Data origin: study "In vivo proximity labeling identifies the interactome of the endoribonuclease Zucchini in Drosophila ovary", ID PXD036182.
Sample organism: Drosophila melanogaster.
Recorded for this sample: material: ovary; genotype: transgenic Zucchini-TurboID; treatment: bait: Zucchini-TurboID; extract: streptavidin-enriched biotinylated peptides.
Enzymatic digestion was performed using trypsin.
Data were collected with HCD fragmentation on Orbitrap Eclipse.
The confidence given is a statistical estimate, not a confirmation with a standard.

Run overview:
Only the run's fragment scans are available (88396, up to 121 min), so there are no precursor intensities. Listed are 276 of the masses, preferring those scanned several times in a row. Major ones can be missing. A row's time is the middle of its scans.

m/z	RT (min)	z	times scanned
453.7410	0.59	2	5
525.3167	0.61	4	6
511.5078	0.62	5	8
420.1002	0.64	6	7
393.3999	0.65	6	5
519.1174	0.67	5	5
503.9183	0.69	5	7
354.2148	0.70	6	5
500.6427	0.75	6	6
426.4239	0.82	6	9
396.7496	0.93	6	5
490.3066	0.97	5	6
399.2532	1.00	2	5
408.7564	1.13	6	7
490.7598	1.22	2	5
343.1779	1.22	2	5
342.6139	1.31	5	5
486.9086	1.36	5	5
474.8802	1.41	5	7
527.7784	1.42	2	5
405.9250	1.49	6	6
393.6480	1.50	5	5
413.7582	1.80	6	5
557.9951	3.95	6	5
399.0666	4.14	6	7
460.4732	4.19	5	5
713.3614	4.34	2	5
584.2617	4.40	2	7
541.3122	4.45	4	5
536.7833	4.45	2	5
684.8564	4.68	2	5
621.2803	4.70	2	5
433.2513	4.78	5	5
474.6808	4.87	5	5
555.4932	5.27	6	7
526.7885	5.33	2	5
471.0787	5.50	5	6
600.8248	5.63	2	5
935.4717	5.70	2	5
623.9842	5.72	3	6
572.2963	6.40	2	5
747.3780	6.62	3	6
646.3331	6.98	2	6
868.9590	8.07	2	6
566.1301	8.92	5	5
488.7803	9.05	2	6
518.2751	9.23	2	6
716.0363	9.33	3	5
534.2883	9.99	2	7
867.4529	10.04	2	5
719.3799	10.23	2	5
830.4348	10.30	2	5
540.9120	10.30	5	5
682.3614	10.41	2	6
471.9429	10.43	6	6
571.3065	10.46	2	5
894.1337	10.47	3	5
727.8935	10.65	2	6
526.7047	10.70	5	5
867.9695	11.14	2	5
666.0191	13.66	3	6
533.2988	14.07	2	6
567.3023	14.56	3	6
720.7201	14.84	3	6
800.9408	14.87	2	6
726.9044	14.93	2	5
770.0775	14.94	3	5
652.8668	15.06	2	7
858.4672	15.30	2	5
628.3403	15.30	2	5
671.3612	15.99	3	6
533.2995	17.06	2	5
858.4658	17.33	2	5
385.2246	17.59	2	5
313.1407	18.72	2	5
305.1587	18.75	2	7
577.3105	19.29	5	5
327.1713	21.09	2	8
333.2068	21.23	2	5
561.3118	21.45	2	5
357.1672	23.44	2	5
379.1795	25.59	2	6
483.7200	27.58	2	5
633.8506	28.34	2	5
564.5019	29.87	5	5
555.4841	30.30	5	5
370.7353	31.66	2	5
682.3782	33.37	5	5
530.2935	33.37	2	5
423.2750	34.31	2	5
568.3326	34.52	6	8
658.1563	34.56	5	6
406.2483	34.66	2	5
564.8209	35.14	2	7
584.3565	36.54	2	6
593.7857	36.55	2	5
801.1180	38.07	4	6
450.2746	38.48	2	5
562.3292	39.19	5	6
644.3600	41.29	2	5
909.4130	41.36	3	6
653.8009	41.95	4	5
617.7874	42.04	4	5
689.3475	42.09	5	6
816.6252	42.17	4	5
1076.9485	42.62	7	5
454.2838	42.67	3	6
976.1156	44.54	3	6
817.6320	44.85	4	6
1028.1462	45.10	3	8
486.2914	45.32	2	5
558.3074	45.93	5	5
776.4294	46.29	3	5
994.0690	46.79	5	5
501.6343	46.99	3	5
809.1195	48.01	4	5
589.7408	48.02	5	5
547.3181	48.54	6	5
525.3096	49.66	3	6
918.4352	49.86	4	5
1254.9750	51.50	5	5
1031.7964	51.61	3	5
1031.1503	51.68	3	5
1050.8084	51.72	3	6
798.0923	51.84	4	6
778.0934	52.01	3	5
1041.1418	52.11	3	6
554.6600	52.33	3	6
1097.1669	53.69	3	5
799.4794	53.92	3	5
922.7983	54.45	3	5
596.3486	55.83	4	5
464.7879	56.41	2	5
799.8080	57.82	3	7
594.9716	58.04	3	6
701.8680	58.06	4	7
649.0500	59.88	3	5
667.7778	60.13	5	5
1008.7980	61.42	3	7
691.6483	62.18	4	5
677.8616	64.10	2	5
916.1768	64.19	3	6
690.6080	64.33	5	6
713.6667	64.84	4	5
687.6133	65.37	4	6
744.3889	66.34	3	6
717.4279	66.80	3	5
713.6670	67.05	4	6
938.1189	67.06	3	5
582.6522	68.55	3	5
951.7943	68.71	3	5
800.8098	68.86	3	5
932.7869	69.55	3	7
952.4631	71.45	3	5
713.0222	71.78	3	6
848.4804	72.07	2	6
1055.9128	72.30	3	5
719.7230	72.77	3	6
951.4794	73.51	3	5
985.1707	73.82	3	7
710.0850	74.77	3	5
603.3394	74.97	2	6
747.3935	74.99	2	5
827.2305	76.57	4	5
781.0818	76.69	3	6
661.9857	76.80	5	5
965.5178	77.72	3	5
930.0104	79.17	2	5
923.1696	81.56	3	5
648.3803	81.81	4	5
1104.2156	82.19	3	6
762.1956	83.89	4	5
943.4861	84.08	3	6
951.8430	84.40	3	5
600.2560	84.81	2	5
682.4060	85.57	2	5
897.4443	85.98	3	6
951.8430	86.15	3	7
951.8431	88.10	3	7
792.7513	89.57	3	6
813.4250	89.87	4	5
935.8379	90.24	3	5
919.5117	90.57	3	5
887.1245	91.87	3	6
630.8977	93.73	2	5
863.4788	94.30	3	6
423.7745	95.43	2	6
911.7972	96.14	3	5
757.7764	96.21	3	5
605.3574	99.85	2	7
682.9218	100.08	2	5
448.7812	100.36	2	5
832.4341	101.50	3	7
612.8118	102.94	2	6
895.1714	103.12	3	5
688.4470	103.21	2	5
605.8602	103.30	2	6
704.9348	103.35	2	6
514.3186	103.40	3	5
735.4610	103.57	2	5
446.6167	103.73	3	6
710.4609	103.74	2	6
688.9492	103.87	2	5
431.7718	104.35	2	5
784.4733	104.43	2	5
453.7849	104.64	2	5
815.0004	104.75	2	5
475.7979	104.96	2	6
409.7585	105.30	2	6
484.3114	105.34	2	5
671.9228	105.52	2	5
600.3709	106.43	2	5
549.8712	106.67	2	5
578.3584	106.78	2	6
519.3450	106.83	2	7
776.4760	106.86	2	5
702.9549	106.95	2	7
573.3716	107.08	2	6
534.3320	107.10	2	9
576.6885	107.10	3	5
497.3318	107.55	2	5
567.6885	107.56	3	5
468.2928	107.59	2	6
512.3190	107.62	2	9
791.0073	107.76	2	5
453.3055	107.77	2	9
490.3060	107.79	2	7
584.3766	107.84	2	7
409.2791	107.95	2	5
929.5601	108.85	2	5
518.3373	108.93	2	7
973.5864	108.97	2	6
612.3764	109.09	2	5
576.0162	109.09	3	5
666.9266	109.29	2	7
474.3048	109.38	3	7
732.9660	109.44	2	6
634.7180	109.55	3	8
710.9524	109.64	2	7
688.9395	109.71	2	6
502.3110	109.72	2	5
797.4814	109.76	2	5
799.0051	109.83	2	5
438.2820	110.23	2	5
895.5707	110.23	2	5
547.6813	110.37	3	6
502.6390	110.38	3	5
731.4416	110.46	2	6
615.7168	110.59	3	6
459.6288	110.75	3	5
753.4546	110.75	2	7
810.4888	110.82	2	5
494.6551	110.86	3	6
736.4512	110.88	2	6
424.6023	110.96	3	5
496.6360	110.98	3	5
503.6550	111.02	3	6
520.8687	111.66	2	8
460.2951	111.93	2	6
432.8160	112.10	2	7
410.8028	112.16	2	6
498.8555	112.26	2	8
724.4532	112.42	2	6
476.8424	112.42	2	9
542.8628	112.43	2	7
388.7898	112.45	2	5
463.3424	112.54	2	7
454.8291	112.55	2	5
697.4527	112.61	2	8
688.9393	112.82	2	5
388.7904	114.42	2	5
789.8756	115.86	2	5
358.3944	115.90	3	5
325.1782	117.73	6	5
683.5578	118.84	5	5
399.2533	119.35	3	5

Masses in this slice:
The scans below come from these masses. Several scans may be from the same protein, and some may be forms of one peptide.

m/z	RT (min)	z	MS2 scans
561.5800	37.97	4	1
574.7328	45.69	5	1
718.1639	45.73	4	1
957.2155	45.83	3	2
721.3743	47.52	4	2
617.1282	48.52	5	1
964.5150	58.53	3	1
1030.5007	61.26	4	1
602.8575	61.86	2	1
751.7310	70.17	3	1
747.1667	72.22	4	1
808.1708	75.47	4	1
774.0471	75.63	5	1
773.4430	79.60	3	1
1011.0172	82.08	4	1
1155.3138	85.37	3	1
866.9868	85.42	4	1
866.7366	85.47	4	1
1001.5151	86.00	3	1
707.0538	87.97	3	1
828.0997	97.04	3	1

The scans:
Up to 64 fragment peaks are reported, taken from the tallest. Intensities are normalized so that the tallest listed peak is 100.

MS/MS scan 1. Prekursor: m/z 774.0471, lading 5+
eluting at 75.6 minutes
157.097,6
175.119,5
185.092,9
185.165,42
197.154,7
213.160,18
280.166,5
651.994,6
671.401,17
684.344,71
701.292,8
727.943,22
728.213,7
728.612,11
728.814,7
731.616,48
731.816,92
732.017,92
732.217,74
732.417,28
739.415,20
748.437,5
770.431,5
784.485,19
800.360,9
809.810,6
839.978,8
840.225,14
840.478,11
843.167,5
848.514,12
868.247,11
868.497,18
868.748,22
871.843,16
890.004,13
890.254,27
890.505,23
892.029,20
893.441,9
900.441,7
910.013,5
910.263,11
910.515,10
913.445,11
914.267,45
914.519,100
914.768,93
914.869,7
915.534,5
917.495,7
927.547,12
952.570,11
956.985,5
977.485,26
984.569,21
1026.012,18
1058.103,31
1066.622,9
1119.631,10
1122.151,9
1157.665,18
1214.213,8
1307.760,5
Possible identities:
1. VLPSIC(cam)NEVLKSVIAKFNASQLITQRQQVSLLIR	90%
Source protein: Prohibitin (Phb2, A8DYI6)
Fragment ions: 732.017 y32^5 2nd isotope, 731.816 y32^5 isotope, 732.217 y32^5 3rd isotope, 731.616 y32^5, 185.165 a2+, 1058.103 y18++, 727.943 y12++, 984.569 y17++, 892.029 y15++, 784.485 y13++, 1157.665 y20++, 213.160 b2+, 671.401 y11++, 871.843 y23+++, 848.514 y14++, 927.547 y16++, 913.445 b8+, 1119.631 y29+++, 1122.151 y19++, 701.292 int(PSIC(cam)NE), 1214.213 y21++, 809.810 y21+++, 175.119 y1+, 748.437 y19+++

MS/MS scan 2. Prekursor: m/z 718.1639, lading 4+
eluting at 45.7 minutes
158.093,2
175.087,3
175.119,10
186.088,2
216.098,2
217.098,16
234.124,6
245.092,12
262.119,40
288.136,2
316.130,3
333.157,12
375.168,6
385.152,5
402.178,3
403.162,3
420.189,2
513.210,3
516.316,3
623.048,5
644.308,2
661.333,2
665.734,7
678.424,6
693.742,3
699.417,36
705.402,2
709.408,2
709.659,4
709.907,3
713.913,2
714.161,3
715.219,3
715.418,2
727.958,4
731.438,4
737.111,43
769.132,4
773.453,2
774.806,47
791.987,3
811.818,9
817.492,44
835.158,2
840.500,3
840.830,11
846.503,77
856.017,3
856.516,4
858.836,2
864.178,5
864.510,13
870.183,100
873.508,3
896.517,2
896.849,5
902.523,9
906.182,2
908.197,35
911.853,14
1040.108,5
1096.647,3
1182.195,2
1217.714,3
Possible identities:
1. FNASQLITQRQQVSLLIRKELVER	99%
Source protein: Prohibitin (Phb2, A8DYI6)
Fragment ions: 870.183 y22+++, 846.503 y21+++, 774.806 y19+++, 817.492 y20+++, 737.111 y18+++, 262.119 b2+, 699.417 y17+++, 908.197 y23+++, 245.092 b2-NH3+, 333.157 b3+, 175.119 y1+, 665.734 y16+++, 234.124 a2+, 678.424 y11++, 623.048 y15+++, 727.958 y12++, 856.516 y14++ isotope, 856.017 y14++, 516.316 y4+, 403.162 b4-NH3+, 714.161 prec-NH3++++ isotope, 316.130 b3-NH3+, 791.987 y13++, 1096.647 y18-NH3++, 402.178 b4-H2O+, 773.453 y6+, 420.189 b4+, 644.308 b6-NH3+, 713.913 prec-NH3++++, 186.088 int(NA), 216.098 int(SQ), 158.093 y1-NH3+, 661.333 b6+

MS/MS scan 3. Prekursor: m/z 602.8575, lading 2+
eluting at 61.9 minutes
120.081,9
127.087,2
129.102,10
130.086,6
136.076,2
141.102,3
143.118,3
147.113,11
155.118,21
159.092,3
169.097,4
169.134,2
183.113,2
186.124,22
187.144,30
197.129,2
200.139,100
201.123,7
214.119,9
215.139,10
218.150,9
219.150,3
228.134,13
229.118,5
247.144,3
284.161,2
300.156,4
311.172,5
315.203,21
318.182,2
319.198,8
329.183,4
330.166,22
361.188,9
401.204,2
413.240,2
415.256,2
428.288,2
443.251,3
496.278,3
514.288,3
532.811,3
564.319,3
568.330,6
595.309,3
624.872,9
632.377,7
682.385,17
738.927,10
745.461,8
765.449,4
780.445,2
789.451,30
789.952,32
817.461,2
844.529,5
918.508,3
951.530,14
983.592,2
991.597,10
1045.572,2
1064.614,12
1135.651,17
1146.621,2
Possible identities:
1. NVFVLGFIPAK	99%
Source protein: Regulator of nonsense transcripts 1 homolog (Upf1, Q9VYS3)
Fragment ions: 200.139 y2-H2O+, 186.124 a2+, 315.203 y3+, 147.113 y1+, 129.102 y1-H2O+, 991.597 y9+, 120.081 imm F, 214.119 b2+, 218.150 y2+, 361.188 b3+, 745.461 y7+, 201.123 y2-NH3+, 632.377 y6+, 130.086 y1-NH3+, 844.529 y8+, 318.182 int(LGF), 428.288 y4+

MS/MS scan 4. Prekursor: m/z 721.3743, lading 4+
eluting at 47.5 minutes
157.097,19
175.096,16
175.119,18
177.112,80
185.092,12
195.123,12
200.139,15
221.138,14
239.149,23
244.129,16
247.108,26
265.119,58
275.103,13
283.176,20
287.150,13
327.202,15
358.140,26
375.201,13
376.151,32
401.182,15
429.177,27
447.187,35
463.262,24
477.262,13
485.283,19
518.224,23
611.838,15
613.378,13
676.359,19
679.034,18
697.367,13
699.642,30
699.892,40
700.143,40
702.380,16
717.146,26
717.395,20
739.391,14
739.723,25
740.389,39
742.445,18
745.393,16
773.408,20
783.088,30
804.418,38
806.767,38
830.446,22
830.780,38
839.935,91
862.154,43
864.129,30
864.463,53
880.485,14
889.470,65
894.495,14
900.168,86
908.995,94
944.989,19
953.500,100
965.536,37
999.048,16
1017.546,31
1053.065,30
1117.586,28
Possible identities:
1. EYTAAIEAKQVAQQEAQRAVFFVER	99%
Source protein: Prohibitin (Phb2, A8DYI6)
Fragment ions: 953.500 y16++, 839.935 y14++, 889.470 y15++, 265.119 a2+, 864.463 y23+++ isotope, 740.389 y12++, 830.780 y22+++ isotope, 804.418 y13++, 806.767 y21+++, 447.187 b4-H2O+, 376.151 b3-H2O+, 1017.546 y17++, 783.088 y20+++, 864.129 y23+++, 1053.065 y18++, 1117.586 y19++, 518.224 b5-H2O+, 830.446 y22+++, 944.989 y16-NH3++, 676.359 y11++, 175.119 y1+, 745.393 y19+++, 702.380 y18+++, 244.129 int(TAA), 611.838 y10++, 200.139 int(AK), 697.367 y5+, 275.103 b2-H2O+

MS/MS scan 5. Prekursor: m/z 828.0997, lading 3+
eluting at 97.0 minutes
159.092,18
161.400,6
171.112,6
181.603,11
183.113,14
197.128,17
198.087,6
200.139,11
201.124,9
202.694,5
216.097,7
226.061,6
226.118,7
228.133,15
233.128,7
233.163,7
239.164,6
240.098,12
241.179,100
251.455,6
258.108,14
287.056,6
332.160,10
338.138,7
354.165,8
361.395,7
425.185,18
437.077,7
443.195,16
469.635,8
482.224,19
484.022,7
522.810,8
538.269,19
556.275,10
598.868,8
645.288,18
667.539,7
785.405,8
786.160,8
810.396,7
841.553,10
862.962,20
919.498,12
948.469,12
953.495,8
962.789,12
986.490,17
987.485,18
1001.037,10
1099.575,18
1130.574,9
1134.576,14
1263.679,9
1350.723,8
Possible identities:
1. (pyro)-QLEQYIYSVIKSYVHLESTAK	90%
Source protein: MTOR-associated protein MEAK7 (Dmel\CG5149, Q9VM22)
Fragment ions: 862.962 y15++, 482.224 b4+, 645.288 b5+, 197.128 a2+, 1134.576 y10+, 919.498 y16++, 200.139 y2-H2O+, 1001.037 y17++, 201.124 y2-NH3+, 354.165 b3+, 785.405 y7+

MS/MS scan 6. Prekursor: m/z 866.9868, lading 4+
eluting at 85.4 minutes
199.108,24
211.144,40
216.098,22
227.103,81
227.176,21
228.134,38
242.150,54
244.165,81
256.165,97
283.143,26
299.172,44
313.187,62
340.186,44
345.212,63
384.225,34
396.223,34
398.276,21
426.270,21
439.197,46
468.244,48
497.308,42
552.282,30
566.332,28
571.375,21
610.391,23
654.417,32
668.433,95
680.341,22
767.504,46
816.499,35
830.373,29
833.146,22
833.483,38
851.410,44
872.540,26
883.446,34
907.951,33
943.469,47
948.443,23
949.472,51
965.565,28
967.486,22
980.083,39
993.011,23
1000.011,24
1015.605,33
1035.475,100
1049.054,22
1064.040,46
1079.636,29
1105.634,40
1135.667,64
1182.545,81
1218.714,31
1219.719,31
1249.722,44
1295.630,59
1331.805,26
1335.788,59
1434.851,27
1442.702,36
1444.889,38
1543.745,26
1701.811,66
Possible identities:
1. YFQLQSSIPELQASQLSVLLLNSHVPLITPK with an M+1 precursor	99%
Source protein: RE07815p (Ugt317A1, Q9W228)
Fragment ions: 668.433 y6+, 244.165 y2+, 345.212 y3+, 313.187 int(LQA), 949.472 b8-H2O+, 468.244 int(PELQ), 439.197 b3+, 767.504 y7+, 340.186 int(IPE), 1105.634 y10+, 980.083 y18++, 833.483 y23+++ isotope, 1444.889 y13+, 1015.605 y19++, 1219.719 y11+ isotope, 1218.714 y11+, 552.282 b4+, 1079.636 y20++, 283.143 a2+, 872.540 y16++, 1331.805 y12+, 833.146 y23+++, 967.486 b8+, 680.341 b5+, 571.375 y5+

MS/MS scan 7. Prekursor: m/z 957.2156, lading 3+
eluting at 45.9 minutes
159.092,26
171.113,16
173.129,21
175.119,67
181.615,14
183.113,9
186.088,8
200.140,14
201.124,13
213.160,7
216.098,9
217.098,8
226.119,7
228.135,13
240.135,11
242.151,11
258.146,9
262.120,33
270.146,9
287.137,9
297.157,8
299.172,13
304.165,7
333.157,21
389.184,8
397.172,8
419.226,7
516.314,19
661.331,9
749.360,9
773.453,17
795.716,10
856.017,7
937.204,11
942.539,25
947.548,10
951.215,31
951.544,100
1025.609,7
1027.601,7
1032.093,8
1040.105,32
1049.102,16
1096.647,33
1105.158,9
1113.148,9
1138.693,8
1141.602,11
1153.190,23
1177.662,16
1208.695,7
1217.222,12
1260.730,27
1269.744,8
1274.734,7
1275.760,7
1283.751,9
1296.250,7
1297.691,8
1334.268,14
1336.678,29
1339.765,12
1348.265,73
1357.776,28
The same neutral mass as scan 2, in a different charge state and at about the same time. Shared peaks include scan 2's b2+, b3+, b6+, y1+, y4+, y6+ and y14++.
Possible identities:
1. FNASQLITQRQQVSLLIRKELVER	90%
Source protein: Prohibitin (Phb2, A8DYI6)
Fragment ions: 951.544 prec-NH3+++, 1348.265 b23++, 175.119 y1+, 262.120 b2+, 1096.647 y18-NH3++, 1040.105 b18-H2O++, 951.215 prec-H2O+++, 1260.730 y21-NH3++, 1153.190 y19-NH3++, 173.129 int(SL-CO), 333.157 b3+, 516.314 y4+, 773.453 y6+, 1177.662 b20++, 1049.102 b18++, 200.140 int(QV-CO), 201.124 int(SL), 228.135 int(QV), 1339.765 b23-NH3++, 1217.222 y20-NH3++, 242.151 int(QL), 240.135 int(KE-H2O), 1141.602 b10-H2O+, 216.098 int(SQ), 661.331 b6+, 183.113 int(SL-H2O), 258.146 int(KE), 287.137 y2-NH3+, 1113.148 b19++, 1105.158 y18++, 1283.751 b22++, 186.088 int(NA), 1138.693 y9-NH3+, 304.165 y2+, 856.017 y14++, 213.160 int(LV), 1025.609 y8-NH3+, 1274.734 b22-H2O++, 1296.250 y22-NH3++

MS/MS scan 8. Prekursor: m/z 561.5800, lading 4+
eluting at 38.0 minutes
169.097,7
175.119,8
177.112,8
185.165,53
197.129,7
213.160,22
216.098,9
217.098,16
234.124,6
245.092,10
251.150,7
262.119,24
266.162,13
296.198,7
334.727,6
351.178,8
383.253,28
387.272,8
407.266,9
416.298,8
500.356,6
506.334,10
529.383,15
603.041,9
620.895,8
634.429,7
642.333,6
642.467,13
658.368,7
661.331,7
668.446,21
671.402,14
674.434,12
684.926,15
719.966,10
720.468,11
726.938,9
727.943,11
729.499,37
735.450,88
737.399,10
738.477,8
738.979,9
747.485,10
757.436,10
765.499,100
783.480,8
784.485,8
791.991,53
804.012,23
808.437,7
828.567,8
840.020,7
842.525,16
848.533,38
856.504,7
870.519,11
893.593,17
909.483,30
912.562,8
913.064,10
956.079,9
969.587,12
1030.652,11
Compared with scan 7, the neutral mass is about 626.33 Da lighter. The peaks in common include scan 7's b2+ and b6+. Shifted by that mass, divided by the ion's charge: that scan's y18++ to 791.991 (y13++ here).
Possible identities:
1. FNASQLITQRQQVSLLIRK	99%
Source protein: Prohibitin (Phb2, A8DYI6)
Fragment ions: 735.450 y12++, 791.991 y13++, 848.533 y14++, 729.499 y6+, 262.119 b2+, 529.383 y4+, 684.926 y11++, 642.467 y5+, 245.092 b2-NH3+, 913.064 y15++ isotope, 726.938 y12-NH3++, 956.079 y16++, 416.298 y3+, 783.480 y13-NH3++, 828.567 y7+, 620.895 y10++, 912.562 y15++, 661.331 b6+, 840.020 y14-NH3++, 234.124 a2+
Probably co-isolated: VLVNHPPLVVKPAPVVLHKPPAIVLR [z=5] - 175.119 y1+, 213.160 b2+, 387.272 y3+, 500.356 y4+, 668.446 y6+, 757.436 b7+, 765.499 y7+, 870.519 b8+, 893.593 y8+, 969.587 b9+, 1030.652 y9+

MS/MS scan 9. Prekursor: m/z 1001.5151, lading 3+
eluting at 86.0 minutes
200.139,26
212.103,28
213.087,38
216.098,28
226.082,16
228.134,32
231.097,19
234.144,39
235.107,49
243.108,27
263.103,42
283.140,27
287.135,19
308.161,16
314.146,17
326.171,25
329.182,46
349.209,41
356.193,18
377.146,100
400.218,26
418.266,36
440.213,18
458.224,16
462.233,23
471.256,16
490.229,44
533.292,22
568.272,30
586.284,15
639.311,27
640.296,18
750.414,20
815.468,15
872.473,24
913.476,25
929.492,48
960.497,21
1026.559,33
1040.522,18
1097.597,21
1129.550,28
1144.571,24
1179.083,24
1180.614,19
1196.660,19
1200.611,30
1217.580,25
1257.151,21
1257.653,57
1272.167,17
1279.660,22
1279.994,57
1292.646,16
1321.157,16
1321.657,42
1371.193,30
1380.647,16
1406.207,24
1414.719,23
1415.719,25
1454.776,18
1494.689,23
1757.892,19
Possible identities:
1. DFNIILDDVSLTELSFGKEYTAAIEAK	90%
Source protein: Prohibitin (Phb2, A8DYI6)
Fragment ions: 377.146 b3+, 1257.653 y23++ isotope, 235.107 a2+, 329.182 y3-H2O+, 490.229 b4+, 263.103 b2+, 1200.611 y22++, 200.139 y2-H2O+, 1415.719 y13+ isotope, 1414.719 y13+, 462.233 a4+, 1257.151 y23++, 1757.892 y16+, 1180.614 y11+, 586.284 b5-NH3+

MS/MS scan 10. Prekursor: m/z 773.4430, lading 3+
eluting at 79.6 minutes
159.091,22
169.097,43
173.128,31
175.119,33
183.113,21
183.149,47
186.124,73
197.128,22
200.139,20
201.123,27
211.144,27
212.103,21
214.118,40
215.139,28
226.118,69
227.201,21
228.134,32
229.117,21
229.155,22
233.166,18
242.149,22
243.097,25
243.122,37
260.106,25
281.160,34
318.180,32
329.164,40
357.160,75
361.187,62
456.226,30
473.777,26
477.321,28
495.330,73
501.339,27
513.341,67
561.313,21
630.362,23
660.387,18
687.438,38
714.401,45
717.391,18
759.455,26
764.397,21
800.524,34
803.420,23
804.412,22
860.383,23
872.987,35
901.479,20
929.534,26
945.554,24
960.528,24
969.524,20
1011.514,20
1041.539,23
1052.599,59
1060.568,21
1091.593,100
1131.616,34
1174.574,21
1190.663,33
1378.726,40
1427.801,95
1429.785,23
Possible identities:
1. NVFVLGFIPAKADSVVVLLC(cam)R with an M+1 precursor	99%
Source protein: Regulator of nonsense transcripts 1 homolog (Upf1, Q9VYS3)
Fragment ions: 1427.801 y13+, 186.124 a2+, 361.187 b3+, 1052.599 y19++, 714.401 y13++, 214.118 b2+, 872.987 y16++, 1131.616 y10+, 281.160 y4++, 175.119 y1+, 318.180 int(LGF), 759.455 y6+, 929.534 y17++, 945.554 y8+, 630.362 b6+, 561.313 y4+, 1060.568 y9+, 660.387 y5+

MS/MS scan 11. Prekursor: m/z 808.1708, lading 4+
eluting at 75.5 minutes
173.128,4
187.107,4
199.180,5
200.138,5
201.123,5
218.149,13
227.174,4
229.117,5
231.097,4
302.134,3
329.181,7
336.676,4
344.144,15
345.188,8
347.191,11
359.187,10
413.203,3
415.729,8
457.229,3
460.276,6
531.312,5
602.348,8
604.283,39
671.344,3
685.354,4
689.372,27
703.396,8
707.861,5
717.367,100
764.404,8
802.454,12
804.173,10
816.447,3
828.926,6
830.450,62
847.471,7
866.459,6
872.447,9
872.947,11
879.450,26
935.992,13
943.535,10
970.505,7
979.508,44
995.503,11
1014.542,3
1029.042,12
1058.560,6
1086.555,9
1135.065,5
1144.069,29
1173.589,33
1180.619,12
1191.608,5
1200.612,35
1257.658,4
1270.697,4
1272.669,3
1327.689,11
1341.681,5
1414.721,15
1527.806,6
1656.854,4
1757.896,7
Compared with scan 9, the neutral mass is about 227.13 Da heavier. Shared peaks include that scan's y11+, y13+, y16+ and y22++. Moved by the same mass: that scan's b3+ to 604.283 (b5+ here), b4+ to 717.367 (b6+ here).
Possible identities:
1. ARDFNIILDDVSLTELSFGKEYTAAIEAK	99%
Source protein: Prohibitin (Phb2, A8DYI6)
Fragment ions: 717.367 b6+, 830.450 b7+, 979.508 y18++, 604.283 b5+, 1200.612 y22++, 1173.589 b10+, 1144.069 y21++, 689.372 a6+, 879.450 y16++, 344.144 int(LDD), 1414.721 y13+, 218.149 y2+, 935.992 y17++, 1029.042 y19++, 1180.619 y11+, 802.454 a7+, 347.191 y3+, 995.503 y9+, 1327.689 y12+, 359.187 b6++, 943.535 b8+, 1086.555 y20++, 764.404 y14++, 703.396 y7+, 602.348 y6+, 415.729 b7++, 970.505 y18-H2O++, 329.181 y3-H2O+, 1757.896 y16+, 460.276 y4+, 866.459 y8+, 828.926 y15++, 1058.560 b9+, 1527.806 y14+, 200.138 y2-H2O+, 1135.065 y21-H2O++, 707.861 y13++, 201.123 y2-NH3+, 229.117 int(LD), 199.180 int(II-CO), 531.312 y5+, 1341.681 b12-H2O+, 1191.608 y22-H2O++, 1656.854 y15+, 227.174 int(II), 231.097 int(TE), 187.107 int(VS), 457.229 int(ILDD), 671.344 b12-H2O++, 302.134 int(DVS)

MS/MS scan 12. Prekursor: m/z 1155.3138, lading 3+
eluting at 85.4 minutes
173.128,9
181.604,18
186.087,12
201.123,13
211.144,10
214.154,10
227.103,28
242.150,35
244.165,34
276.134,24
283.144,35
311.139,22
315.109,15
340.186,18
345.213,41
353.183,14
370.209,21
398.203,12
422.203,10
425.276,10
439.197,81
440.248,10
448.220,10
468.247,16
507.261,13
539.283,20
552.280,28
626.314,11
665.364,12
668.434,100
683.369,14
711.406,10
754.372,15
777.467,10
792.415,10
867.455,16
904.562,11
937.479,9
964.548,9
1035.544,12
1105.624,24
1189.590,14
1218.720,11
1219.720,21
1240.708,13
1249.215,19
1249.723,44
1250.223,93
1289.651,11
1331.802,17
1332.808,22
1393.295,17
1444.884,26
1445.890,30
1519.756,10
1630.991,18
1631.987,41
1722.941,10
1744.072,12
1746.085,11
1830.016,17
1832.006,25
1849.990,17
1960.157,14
Possible identities:
1. YFQLQSSIPELQASQLSVLLLNSHVPLITPK	90%
Source protein: RE07815p (Ugt317A1, Q9W228)
Fragment ions: 668.434 y6+, 1250.223 y23++ 2nd isotope, 439.197 b3+, 1249.723 y23++ isotope, 345.213 y3+, 283.144 a2+, 244.165 y2+, 1445.890 y13+ isotope, 552.280 b4+, 1444.884 y13+, 1105.624 y10+, 311.139 b2+, 1332.808 y12+ isotope, 370.209 int(QLQ), 539.283 int(PELQA), 1249.215 y23++, 340.186 int(IPE), 1630.991 y15+, 1331.802 y12+, 468.247 int(PELQ), 1240.708 y23-NH3++, 1744.072 y16+, 904.562 y8+, 1289.651 b11-NH3+, 626.314 int(PELQAS), 1218.720 y11+, 425.276 int(PLIT)

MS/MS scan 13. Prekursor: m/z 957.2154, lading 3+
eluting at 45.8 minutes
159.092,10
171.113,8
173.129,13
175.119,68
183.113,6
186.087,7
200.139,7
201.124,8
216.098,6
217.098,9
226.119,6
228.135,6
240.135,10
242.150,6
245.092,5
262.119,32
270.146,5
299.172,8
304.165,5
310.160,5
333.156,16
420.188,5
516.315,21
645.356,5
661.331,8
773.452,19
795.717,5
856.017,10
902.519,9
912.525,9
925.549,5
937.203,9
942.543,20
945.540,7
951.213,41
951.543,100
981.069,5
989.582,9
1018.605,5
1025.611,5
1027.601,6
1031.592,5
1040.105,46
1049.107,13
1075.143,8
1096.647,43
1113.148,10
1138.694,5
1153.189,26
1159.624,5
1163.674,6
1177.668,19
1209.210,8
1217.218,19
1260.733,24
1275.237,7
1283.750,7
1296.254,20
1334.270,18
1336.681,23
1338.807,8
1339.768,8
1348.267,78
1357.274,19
Same precursor as scan 7 and at about the same time. The peaks in common include scan 7's b20++, b22++, b23++, y1+, y2+, y4+, y6+ and y14++.
Possible identities:
1. FNASQLITQRQQVSLLIRKELVER	90%
Source protein: Prohibitin (Phb2, A8DYI6)
Fragment ions: 951.543 prec-NH3+++, 1348.267 b23++, 175.119 y1+, 1040.105 b18-H2O++, 1096.647 y18-NH3++, 951.213 prec-H2O+++, 262.119 b2+, 1153.189 y19-NH3++, 1260.733 y21-NH3++, 516.315 y4+, 1296.254 y22-NH3++, 1177.668 b20++, 773.452 y6+, 1217.218 y20-NH3++, 333.156 b3+, 1049.107 b18++, 173.129 int(SL-CO), 856.017 y14++, 1113.148 b19++, 989.582 y16-NH3++, 912.525 y7-NH3+, 661.331 b6+, 201.124 int(SL), 1338.807 y11-NH3+, 1275.237 b22-NH3++, 1283.750 b22++, 200.139 int(QV-CO), 186.087 int(NA), 228.135 int(QV), 242.150 int(QL), 183.113 int(SL-H2O), 216.098 int(SQ), 245.092 b2-NH3+, 420.188 b4+, 925.549 y15-NH3++, 304.165 y2+, 645.356 y5+, 1025.611 y8-NH3+, 1138.694 y9-NH3+, 1159.624 b10+

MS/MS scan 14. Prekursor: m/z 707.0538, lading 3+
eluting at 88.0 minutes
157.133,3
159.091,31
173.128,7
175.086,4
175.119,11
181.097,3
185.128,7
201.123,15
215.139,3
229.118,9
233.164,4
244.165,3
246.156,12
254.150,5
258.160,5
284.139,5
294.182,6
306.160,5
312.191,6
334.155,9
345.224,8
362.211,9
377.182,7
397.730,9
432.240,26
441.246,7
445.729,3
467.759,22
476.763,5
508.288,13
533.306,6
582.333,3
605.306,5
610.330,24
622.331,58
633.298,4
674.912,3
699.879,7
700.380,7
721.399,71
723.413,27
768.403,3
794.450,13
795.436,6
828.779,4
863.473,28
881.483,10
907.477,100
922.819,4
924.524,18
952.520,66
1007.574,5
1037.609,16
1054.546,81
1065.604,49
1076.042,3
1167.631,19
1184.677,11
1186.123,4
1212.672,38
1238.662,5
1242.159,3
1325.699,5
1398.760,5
Possible identities:
1. DRPLGALASALFWVNYVAR	99%
Source protein: RE07815p (Ugt317A1, Q9W228)
Fragment ions: 907.477 y7+, 1054.546 y8+, 721.399 y6+, 952.520 b10+, 622.331 y5+, 1065.604 b11+, 1212.672 b12+, 159.091 imm W, 863.473 b9-H2O+, 723.413 b7+, 432.240 b9-H2O++, 610.330 b6+, 467.759 b10-H2O++, 1167.631 y9+, 924.524 a10+, 1037.609 a11+, 508.288 y4+, 794.450 b8+, 246.156 y2+, 1184.677 a12+, 175.119 y1+, 881.483 b9+, 334.155 int(FW), 397.730 b8++, 362.211 b7++, 345.224 y3+, 441.246 b9++, 700.380 b13++ isotope, 377.182 int(VNY), 185.128 int(AL), 699.879 b13++, 533.306 b11++, 476.763 b10++, 1325.699 y11+, 1238.662 y10+, 306.160 int(FW-CO), 1398.760 b13+, 605.306 y5-NH3+, 445.729 y7-NH3++, 582.333 a6+, 157.133 int(AL-CO)

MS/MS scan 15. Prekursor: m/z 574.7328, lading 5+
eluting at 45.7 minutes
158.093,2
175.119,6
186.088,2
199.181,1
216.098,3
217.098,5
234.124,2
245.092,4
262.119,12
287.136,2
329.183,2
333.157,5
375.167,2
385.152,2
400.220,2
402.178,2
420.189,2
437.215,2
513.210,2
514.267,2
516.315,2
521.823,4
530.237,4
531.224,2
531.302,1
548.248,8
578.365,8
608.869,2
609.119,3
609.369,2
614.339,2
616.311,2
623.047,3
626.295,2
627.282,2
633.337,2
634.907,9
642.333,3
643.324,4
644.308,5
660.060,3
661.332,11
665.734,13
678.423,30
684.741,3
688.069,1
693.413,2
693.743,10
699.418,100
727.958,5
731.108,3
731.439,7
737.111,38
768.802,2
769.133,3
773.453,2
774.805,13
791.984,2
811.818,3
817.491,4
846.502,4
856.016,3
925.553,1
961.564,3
The same neutral mass as scan 2, in a different charge state and at about the same time. Recurring here: scan 2's y14++, y15+++, y16+++, y17+++, y18+++, y19+++, y20+++ and y21+++.
Possible identities:
1. FNASQLITQRQQVSLLIRKELVER	99%
Source protein: Prohibitin (Phb2, A8DYI6)
Fragment ions: 699.418 y17+++, 737.111 y18+++, 678.423 y11++, 774.805 y19+++, 665.734 y16+++, 262.119 b2+, 661.332 b6+, 634.907 y10++, 578.365 y9++, 548.248 b5+, 175.119 y1+, 333.157 b3+, 727.958 y12++, 644.308 b6-NH3+, 530.237 b5-H2O+, 643.324 b6-H2O+, 846.502 y21+++, 817.491 y20+++, 521.823 y8++, 245.092 b2-NH3+, 623.047 y15+++, 216.098 int(SQ), 856.016 y14++, 531.224 b5-NH3+, 773.453 y6+, 402.178 b4-H2O+, 287.136 y2-NH3+, 420.189 b4+, 516.315 y4+, 791.984 y13++, 186.088 int(NA), 158.093 y1-NH3+, 633.337 a6+, 400.220 int(ASQL), 329.183 int(SQL), 234.124 a2+, 925.553 y15-NH3++

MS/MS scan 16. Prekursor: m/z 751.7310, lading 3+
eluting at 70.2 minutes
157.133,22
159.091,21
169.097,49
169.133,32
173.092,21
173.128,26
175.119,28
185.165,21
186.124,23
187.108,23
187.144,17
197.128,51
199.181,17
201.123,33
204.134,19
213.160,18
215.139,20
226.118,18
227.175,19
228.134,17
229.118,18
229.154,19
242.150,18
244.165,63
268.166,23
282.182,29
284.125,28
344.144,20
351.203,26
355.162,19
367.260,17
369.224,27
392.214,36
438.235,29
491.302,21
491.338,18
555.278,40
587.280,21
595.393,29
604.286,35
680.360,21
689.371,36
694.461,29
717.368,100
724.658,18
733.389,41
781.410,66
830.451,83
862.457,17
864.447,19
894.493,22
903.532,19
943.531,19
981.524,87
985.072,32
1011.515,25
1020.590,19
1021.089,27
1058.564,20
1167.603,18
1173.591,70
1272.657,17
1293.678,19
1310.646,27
Relative to scan 11, the neutral mass is about 976.48 Da lighter. Shared peaks include that scan's b5+, b6+, b7+, b8+, b9+ and b10+. Moved by the same mass: that scan's y11+ to 204.134 (y2+ here), y12+ to 351.203 (y3+ here), y13+ to 438.235 (y4+ here), y15+ to 680.360 (y6+ here), y16+ to 781.410 (y7+ here).
Possible identities:
1. ARDFNIILDDVSLTELSFGK	99%
Source protein: Prohibitin (Phb2, A8DYI6)
Fragment ions: 717.368 b6+, 981.524 y9+, 830.451 b7+, 1173.591 b10+, 781.410 y7+, 689.371 a6+, 604.286 b5+, 438.235 y4+, 1310.646 y12+, 351.203 y3+, 187.108 y2-NH3+, 186.124 y2-H2O+, 894.493 y8+, 680.360 y6+, 1058.564 b9+, 344.144 int(LDD), 204.134 y2+, 943.531 b8+, 1272.657 b11+
Probably co-isolated: VPAIVDGKFQLGESVSIVRYLADKGVFSEQLYPK [z=5] - 197.128 b2+, 244.165 y2+, 268.166 b3+, 864.447 y7+, 1011.515 y8+, 1167.603 y10+

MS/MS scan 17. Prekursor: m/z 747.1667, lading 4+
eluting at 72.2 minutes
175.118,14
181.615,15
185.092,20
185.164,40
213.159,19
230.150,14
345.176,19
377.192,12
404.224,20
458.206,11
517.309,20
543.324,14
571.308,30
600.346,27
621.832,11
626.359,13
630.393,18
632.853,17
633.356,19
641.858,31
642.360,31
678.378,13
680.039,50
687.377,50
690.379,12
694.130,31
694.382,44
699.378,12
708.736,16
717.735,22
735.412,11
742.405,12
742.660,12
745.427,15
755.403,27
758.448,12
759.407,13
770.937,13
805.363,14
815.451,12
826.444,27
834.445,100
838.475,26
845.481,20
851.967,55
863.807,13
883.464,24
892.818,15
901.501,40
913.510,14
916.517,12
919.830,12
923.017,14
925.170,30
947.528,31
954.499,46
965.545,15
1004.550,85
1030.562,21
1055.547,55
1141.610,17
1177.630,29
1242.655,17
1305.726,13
Possible identities:
1. VLPSIC(cam)NEVLK(cam)SVIAKFNASQLITQR	50%
2. (cam)-VLPSIC(cam)NEVLKSVIAKFNASQLITQR	10%
3. VLPSIC(cam)NE(cam)VLKSVIAKFNASQLITQR	5%
Source protein: Prohibitin (Phb2, A8DYI6), if the peptide is right
Fragment ions (best match): 694.382 y24++++ isotope, 185.164 a2+, 694.130 y24++++, 925.170 y24+++, 1177.630 y10+, 838.475 y15++, 1030.562 y9+, 845.481 y7+, 404.224 y3+, 517.309 y4+, 213.159 b2+, 630.393 y5+, 892.818 y23+++, 745.427 y13++, 175.118 y1+, 863.807 y22+++, 1305.726 y11+, 916.517 y8+, 742.660 prec-H2O++++, 699.378 b12++, 758.448 y6+, 458.206 int(PSIC(cam))

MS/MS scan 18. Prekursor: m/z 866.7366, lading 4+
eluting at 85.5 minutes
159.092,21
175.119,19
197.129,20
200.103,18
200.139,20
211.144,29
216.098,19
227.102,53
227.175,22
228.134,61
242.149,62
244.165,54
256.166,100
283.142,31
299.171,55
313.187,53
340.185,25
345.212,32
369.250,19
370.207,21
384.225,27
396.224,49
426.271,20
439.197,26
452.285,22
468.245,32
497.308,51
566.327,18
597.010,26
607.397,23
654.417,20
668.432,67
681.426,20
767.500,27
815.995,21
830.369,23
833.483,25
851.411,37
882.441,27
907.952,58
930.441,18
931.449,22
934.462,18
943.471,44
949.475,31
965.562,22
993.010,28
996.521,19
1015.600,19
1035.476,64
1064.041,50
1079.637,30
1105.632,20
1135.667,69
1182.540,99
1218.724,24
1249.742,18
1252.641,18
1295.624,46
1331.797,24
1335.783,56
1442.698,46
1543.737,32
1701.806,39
Same neutral mass as scan 12, at another charge and at about the same time. Shared peaks include scan 12's b3+, y2+, y3+, y6+, y10+, y11+ and y12+.
Possible identities:
1. YFQLQSSIPELQASQLSVLLLNSHVPLITPK	90%
Source protein: RE07815p (Ugt317A1, Q9W228)
Fragment ions: 668.432 y6+, 244.165 y2+, 345.212 y3+, 949.475 b8-H2O+, 283.142 a2+, 1079.637 y20++, 767.500 y7+, 439.197 b3+, 1331.797 y12+, 1218.724 y11+, 815.995 y15++, 1105.632 y10+, 1015.600 y19++

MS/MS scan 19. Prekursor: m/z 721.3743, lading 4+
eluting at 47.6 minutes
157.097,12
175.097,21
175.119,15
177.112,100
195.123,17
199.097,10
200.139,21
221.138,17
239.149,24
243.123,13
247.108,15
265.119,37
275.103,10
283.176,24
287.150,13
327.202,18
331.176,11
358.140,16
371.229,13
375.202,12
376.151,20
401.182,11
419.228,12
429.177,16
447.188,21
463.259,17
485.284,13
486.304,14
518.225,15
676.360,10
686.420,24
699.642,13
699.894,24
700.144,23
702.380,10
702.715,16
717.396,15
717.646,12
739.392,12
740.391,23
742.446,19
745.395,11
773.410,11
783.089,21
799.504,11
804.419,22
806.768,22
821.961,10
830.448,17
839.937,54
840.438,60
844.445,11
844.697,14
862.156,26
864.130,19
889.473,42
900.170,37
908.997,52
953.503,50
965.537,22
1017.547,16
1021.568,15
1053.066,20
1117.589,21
The same precursor as scan 4 and at about the same time. Recurring here: scan 4's y18++, y18+++, y19++, y19+++, y20+++, y21+++, y22+++ and y23+++.
Possible identities:
1. EYTAAIEAKQVAQQEAQRAVFFVER	99%
Source protein: Prohibitin (Phb2, A8DYI6)
Fragment ions: 840.438 y14++ isotope, 839.937 y14++, 953.503 y16++, 889.473 y15++, 265.119 a2+, 740.391 y12++, 806.768 y21+++, 804.419 y13++, 1117.589 y19++, 447.188 b4-H2O+, 783.089 y20+++, 1053.066 y18++, 376.151 b3-H2O+, 864.130 y23+++, 830.448 y22+++, 1017.547 y17++, 702.715 y18+++ isotope, 175.119 y1+, 518.225 b5-H2O+, 745.395 y19+++, 275.103 b2-H2O+, 702.380 y18+++, 676.360 y11++

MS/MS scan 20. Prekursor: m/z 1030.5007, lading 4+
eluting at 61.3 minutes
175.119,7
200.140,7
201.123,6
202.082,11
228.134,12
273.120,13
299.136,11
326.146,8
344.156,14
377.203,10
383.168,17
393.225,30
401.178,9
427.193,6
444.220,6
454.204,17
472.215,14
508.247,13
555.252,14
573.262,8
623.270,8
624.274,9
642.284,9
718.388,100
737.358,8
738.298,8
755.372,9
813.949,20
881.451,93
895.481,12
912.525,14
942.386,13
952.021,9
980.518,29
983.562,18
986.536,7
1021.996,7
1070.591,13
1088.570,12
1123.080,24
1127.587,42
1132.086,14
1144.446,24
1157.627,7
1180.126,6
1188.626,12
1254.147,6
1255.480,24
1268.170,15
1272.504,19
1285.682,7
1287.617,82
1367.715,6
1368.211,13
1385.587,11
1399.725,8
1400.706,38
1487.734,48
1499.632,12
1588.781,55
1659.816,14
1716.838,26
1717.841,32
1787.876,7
Possible identities:
1. AAQSIARTIASSQNKVYLSADSLMLNIQDSGFDDMTEK	90%
Source protein: Prohibitin (Phb2, A8DYI6)
Fragment ions: 1255.480 y11-NH3+, 1123.080 b22-H2O++, 1144.446 y10+, 813.949 b16++, 1272.504 y11+, 983.562 b10+, 912.525 b9+, 1132.086 b22++, 942.386 y8+, 508.247 y4+, 1070.591 b11+, 1368.211 b26++ isotope, 1088.570 b21++, 895.481 b17++, 1188.626 b23++, 1499.632 y13+, 1385.587 y12+, 377.203 y3+, 952.021 b18++, 738.298 y6+, 1399.725 b14+, 623.270 y5+, 1285.682 b13+, 1157.627 b12+, 986.536 b19-H2O++, 1254.147 b24++, 1367.715 b26++

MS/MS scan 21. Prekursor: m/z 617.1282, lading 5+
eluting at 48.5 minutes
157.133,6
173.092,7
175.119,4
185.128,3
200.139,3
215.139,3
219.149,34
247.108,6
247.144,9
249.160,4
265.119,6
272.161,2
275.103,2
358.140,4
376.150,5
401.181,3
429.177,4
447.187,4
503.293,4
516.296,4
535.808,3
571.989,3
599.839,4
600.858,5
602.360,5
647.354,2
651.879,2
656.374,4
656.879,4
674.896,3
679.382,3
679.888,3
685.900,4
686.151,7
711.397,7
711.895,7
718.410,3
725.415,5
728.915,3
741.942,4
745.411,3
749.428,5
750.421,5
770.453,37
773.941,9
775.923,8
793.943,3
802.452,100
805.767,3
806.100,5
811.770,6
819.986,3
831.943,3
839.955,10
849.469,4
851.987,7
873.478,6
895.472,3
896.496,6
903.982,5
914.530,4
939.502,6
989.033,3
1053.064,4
Relative to scan 4, the neutral mass is about 199.14 Da heavier. Moved by the same mass, divided by the ion's charge: scan 4's y5+ to 896.496 (y7+ here), y10++ to 711.397 (y12++ here), y11++ to 775.923 (y13++ here), y12++ to 839.955 (y14++ here), y13++ to 903.982 (y15++ here).
Possible identities:
1. EYTAAIEAKQVAQQEAQRAVFFVERAK	99%
Source protein: Prohibitin (Phb2, A8DYI6)
Fragment ions: 839.955 y14++, 775.923 y13++, 711.895 y12++ isotope, 711.397 y12++, 811.770 y21+++, 896.496 y7+, 265.119 a2+, 939.502 y16++, 749.428 y6+, 376.150 b3-H2O+, 903.982 y15++, 602.360 y5+, 1053.064 y18++, 503.293 y4+, 447.187 b4-H2O+, 849.469 y22+++, 200.139 y2-H2O+, 989.033 y17++, 895.472 y15-NH3++, 275.103 b2-H2O+

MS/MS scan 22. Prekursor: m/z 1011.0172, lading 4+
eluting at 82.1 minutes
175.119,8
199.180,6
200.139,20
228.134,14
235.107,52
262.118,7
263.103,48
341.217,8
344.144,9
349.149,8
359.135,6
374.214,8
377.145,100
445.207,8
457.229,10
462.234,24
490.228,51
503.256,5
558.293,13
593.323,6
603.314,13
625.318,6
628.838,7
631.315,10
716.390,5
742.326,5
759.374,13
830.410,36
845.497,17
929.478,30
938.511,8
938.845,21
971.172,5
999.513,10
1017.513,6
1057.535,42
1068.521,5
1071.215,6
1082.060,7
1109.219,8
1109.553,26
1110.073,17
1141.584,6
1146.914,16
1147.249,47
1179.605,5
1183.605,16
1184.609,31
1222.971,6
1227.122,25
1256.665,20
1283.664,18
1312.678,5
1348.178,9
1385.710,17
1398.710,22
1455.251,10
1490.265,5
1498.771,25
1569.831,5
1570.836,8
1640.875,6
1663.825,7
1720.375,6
Relative to scan 9, this peptide measures about 1038.52 Da heavier. Shared peaks include that scan's b2+, b3+ and b4+.
Possible identities:
1. DFNIILDDVSLTELSFGKEYTAAIEAKQVAQQEAQR	99%
Source protein: Prohibitin (Phb2, A8DYI6)
Fragment ions: 377.145 b3+, 235.107 a2+, 490.228 b4+, 263.103 b2+, 1147.249 y31+++ isotope, 1057.535 y9+, 830.410 y7+, 1184.609 y32+++, 929.478 y8+, 1109.553 y30+++ isotope, 1227.122 y22++, 462.234 a4+, 1398.710 y25++, 1256.665 y11+, 200.139 int(AK), 1283.664 y23++, 1385.710 y12+, 1110.073 y20++, 1183.605 y21++, 1146.914 y31+++, 228.134 int(NI), 759.374 y6+, 603.314 b5+, 1455.251 y26++, 999.513 y27+++, 457.229 int(ILDD), 631.315 y5+, 1348.178 y24++, 344.144 int(LDD), 1109.219 y30+++, 175.119 y1+, 1570.836 y14+ isotope, 341.217 int(NII), 349.149 a3+, 374.214 y3+, 262.118 int(FN), 628.838 y11++, 1017.513 y18++, 593.323 y10++, 1640.875 y15+, 359.135 b3-H2O+, 1071.215 b29+++, 1569.831 y14+, 503.256 y4+, 1490.265 y27-NH3++, 716.390 b6+

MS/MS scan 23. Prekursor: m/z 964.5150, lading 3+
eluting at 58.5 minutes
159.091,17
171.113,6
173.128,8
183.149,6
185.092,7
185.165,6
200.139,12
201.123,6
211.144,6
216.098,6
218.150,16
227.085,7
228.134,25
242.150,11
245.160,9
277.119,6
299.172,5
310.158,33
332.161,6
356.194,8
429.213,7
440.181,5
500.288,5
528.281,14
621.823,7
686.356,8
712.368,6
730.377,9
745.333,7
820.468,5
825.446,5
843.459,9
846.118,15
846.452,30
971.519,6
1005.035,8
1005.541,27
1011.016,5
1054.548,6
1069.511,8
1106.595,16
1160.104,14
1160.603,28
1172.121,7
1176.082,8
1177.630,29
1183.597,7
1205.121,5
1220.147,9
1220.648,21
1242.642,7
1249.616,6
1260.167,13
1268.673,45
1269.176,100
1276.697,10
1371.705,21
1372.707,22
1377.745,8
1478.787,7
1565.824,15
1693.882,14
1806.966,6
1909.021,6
Possible identities:
1. GGIQPPSFVTTIQSTTVATGQLARFDAK	99%
Source protein: Titin (sls, Q9I7U4)
Fragment ions: 1269.176 y24++ isotope, 1268.673 y24++, 1177.630 y11+, 1160.603 y11-NH3+, 1005.541 y9+, 228.134 b3+, 1220.648 y23++ isotope, 1106.595 y10+, 218.150 y2+, 1565.824 y15+, 1693.882 y16+, 528.281 int(PPSFV), 1260.167 y24-NH3++, 200.139 a3+, 242.150 int(IQ), 1276.697 y12+, 1220.147 y23++, 1377.745 y13+, 1005.035 y19++, 356.194 b4+, 429.213 int(PPSF), 185.092 int(PS), 1478.787 y14+, 171.113 int(GI), 201.123 y2-NH3+, 1806.966 y17+, 216.098 int(QS), 332.161 int(PSF), 820.468 y7+, 299.172 int(GIQ)

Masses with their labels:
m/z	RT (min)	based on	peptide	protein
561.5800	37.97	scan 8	FNASQLITQRQQVSLLIRK	Phb2
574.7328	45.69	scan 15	FNASQLITQRQQVSLLIRKELVER	Phb2
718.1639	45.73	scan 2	FNASQLITQRQQVSLLIRKELVER	Phb2
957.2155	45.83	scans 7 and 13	FNASQLITQRQQVSLLIRKELVER	Phb2
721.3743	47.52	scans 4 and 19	EYTAAIEAKQVAQQEAQRAVFFVER	Phb2
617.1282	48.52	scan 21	EYTAAIEAKQVAQQEAQRAVFFVERAK	Phb2
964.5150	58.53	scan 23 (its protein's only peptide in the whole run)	GGIQPPSFVTTIQSTTVATGQLARFDAK	sls (rests on one peptide)
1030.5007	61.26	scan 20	AAQSIARTIASSQNKVYLSADSLMLNIQDSGFDDMTEK	Phb2
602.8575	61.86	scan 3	NVFVLGFIPAK	Upf1
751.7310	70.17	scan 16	ARDFNIILDDVSLTELSFGK	Phb2
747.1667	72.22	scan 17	VLPSIC(cam)NEVLK(cam)SVIAKFNASQLITQR (only a guess)	Phb2, if the peptide is right
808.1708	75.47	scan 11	ARDFNIILDDVSLTELSFGKEYTAAIEAK	Phb2
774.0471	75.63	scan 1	VLPSIC(cam)NEVLKSVIAKFNASQLITQRQQVSLLIR	Phb2
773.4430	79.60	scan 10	NVFVLGFIPAKADSVVVLLC(cam)R with an M+1 precursor	Upf1
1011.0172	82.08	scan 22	DFNIILDDVSLTELSFGKEYTAAIEAKQVAQQEAQR	Phb2
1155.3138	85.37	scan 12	YFQLQSSIPELQASQLSVLLLNSHVPLITPK	Ugt317A1
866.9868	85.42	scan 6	YFQLQSSIPELQASQLSVLLLNSHVPLITPK with an M+1 precursor	Ugt317A1
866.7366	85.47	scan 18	YFQLQSSIPELQASQLSVLLLNSHVPLITPK	Ugt317A1
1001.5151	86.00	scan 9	DFNIILDDVSLTELSFGKEYTAAIEAK	Phb2
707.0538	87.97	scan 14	DRPLGALASALFWVNYVAR	Ugt317A1
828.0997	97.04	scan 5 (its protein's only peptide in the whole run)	(pyro)-QLEQYIYSVIKSYVHLESTAK	MTOR-associated protein MEAK7 (Q9VM22) (rests on one peptide)

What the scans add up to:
- Scans 1, 2, 4, 7, 8, 9, 11, 13, 15, 16, 19, 20, 21 and 22: 10 peptides of Prohibitin (Phb2, A8DYI6). These scans cover residues 133-219 and 257-294 of its 338 residues. Scan 17 may belong here too.
- Scans 3 and 10: 2 peptides of Regulator of nonsense transcripts 1 homolog (Upf1, Q9VYS3). These scans cover residues 167-187 of its 1180 residues.
- Scans 6, 12, 14 and 18: 2 peptides of RE07815p (Ugt317A1, Q9W228). These scans cover residues 234-264 and 449-467 of its 529 residues.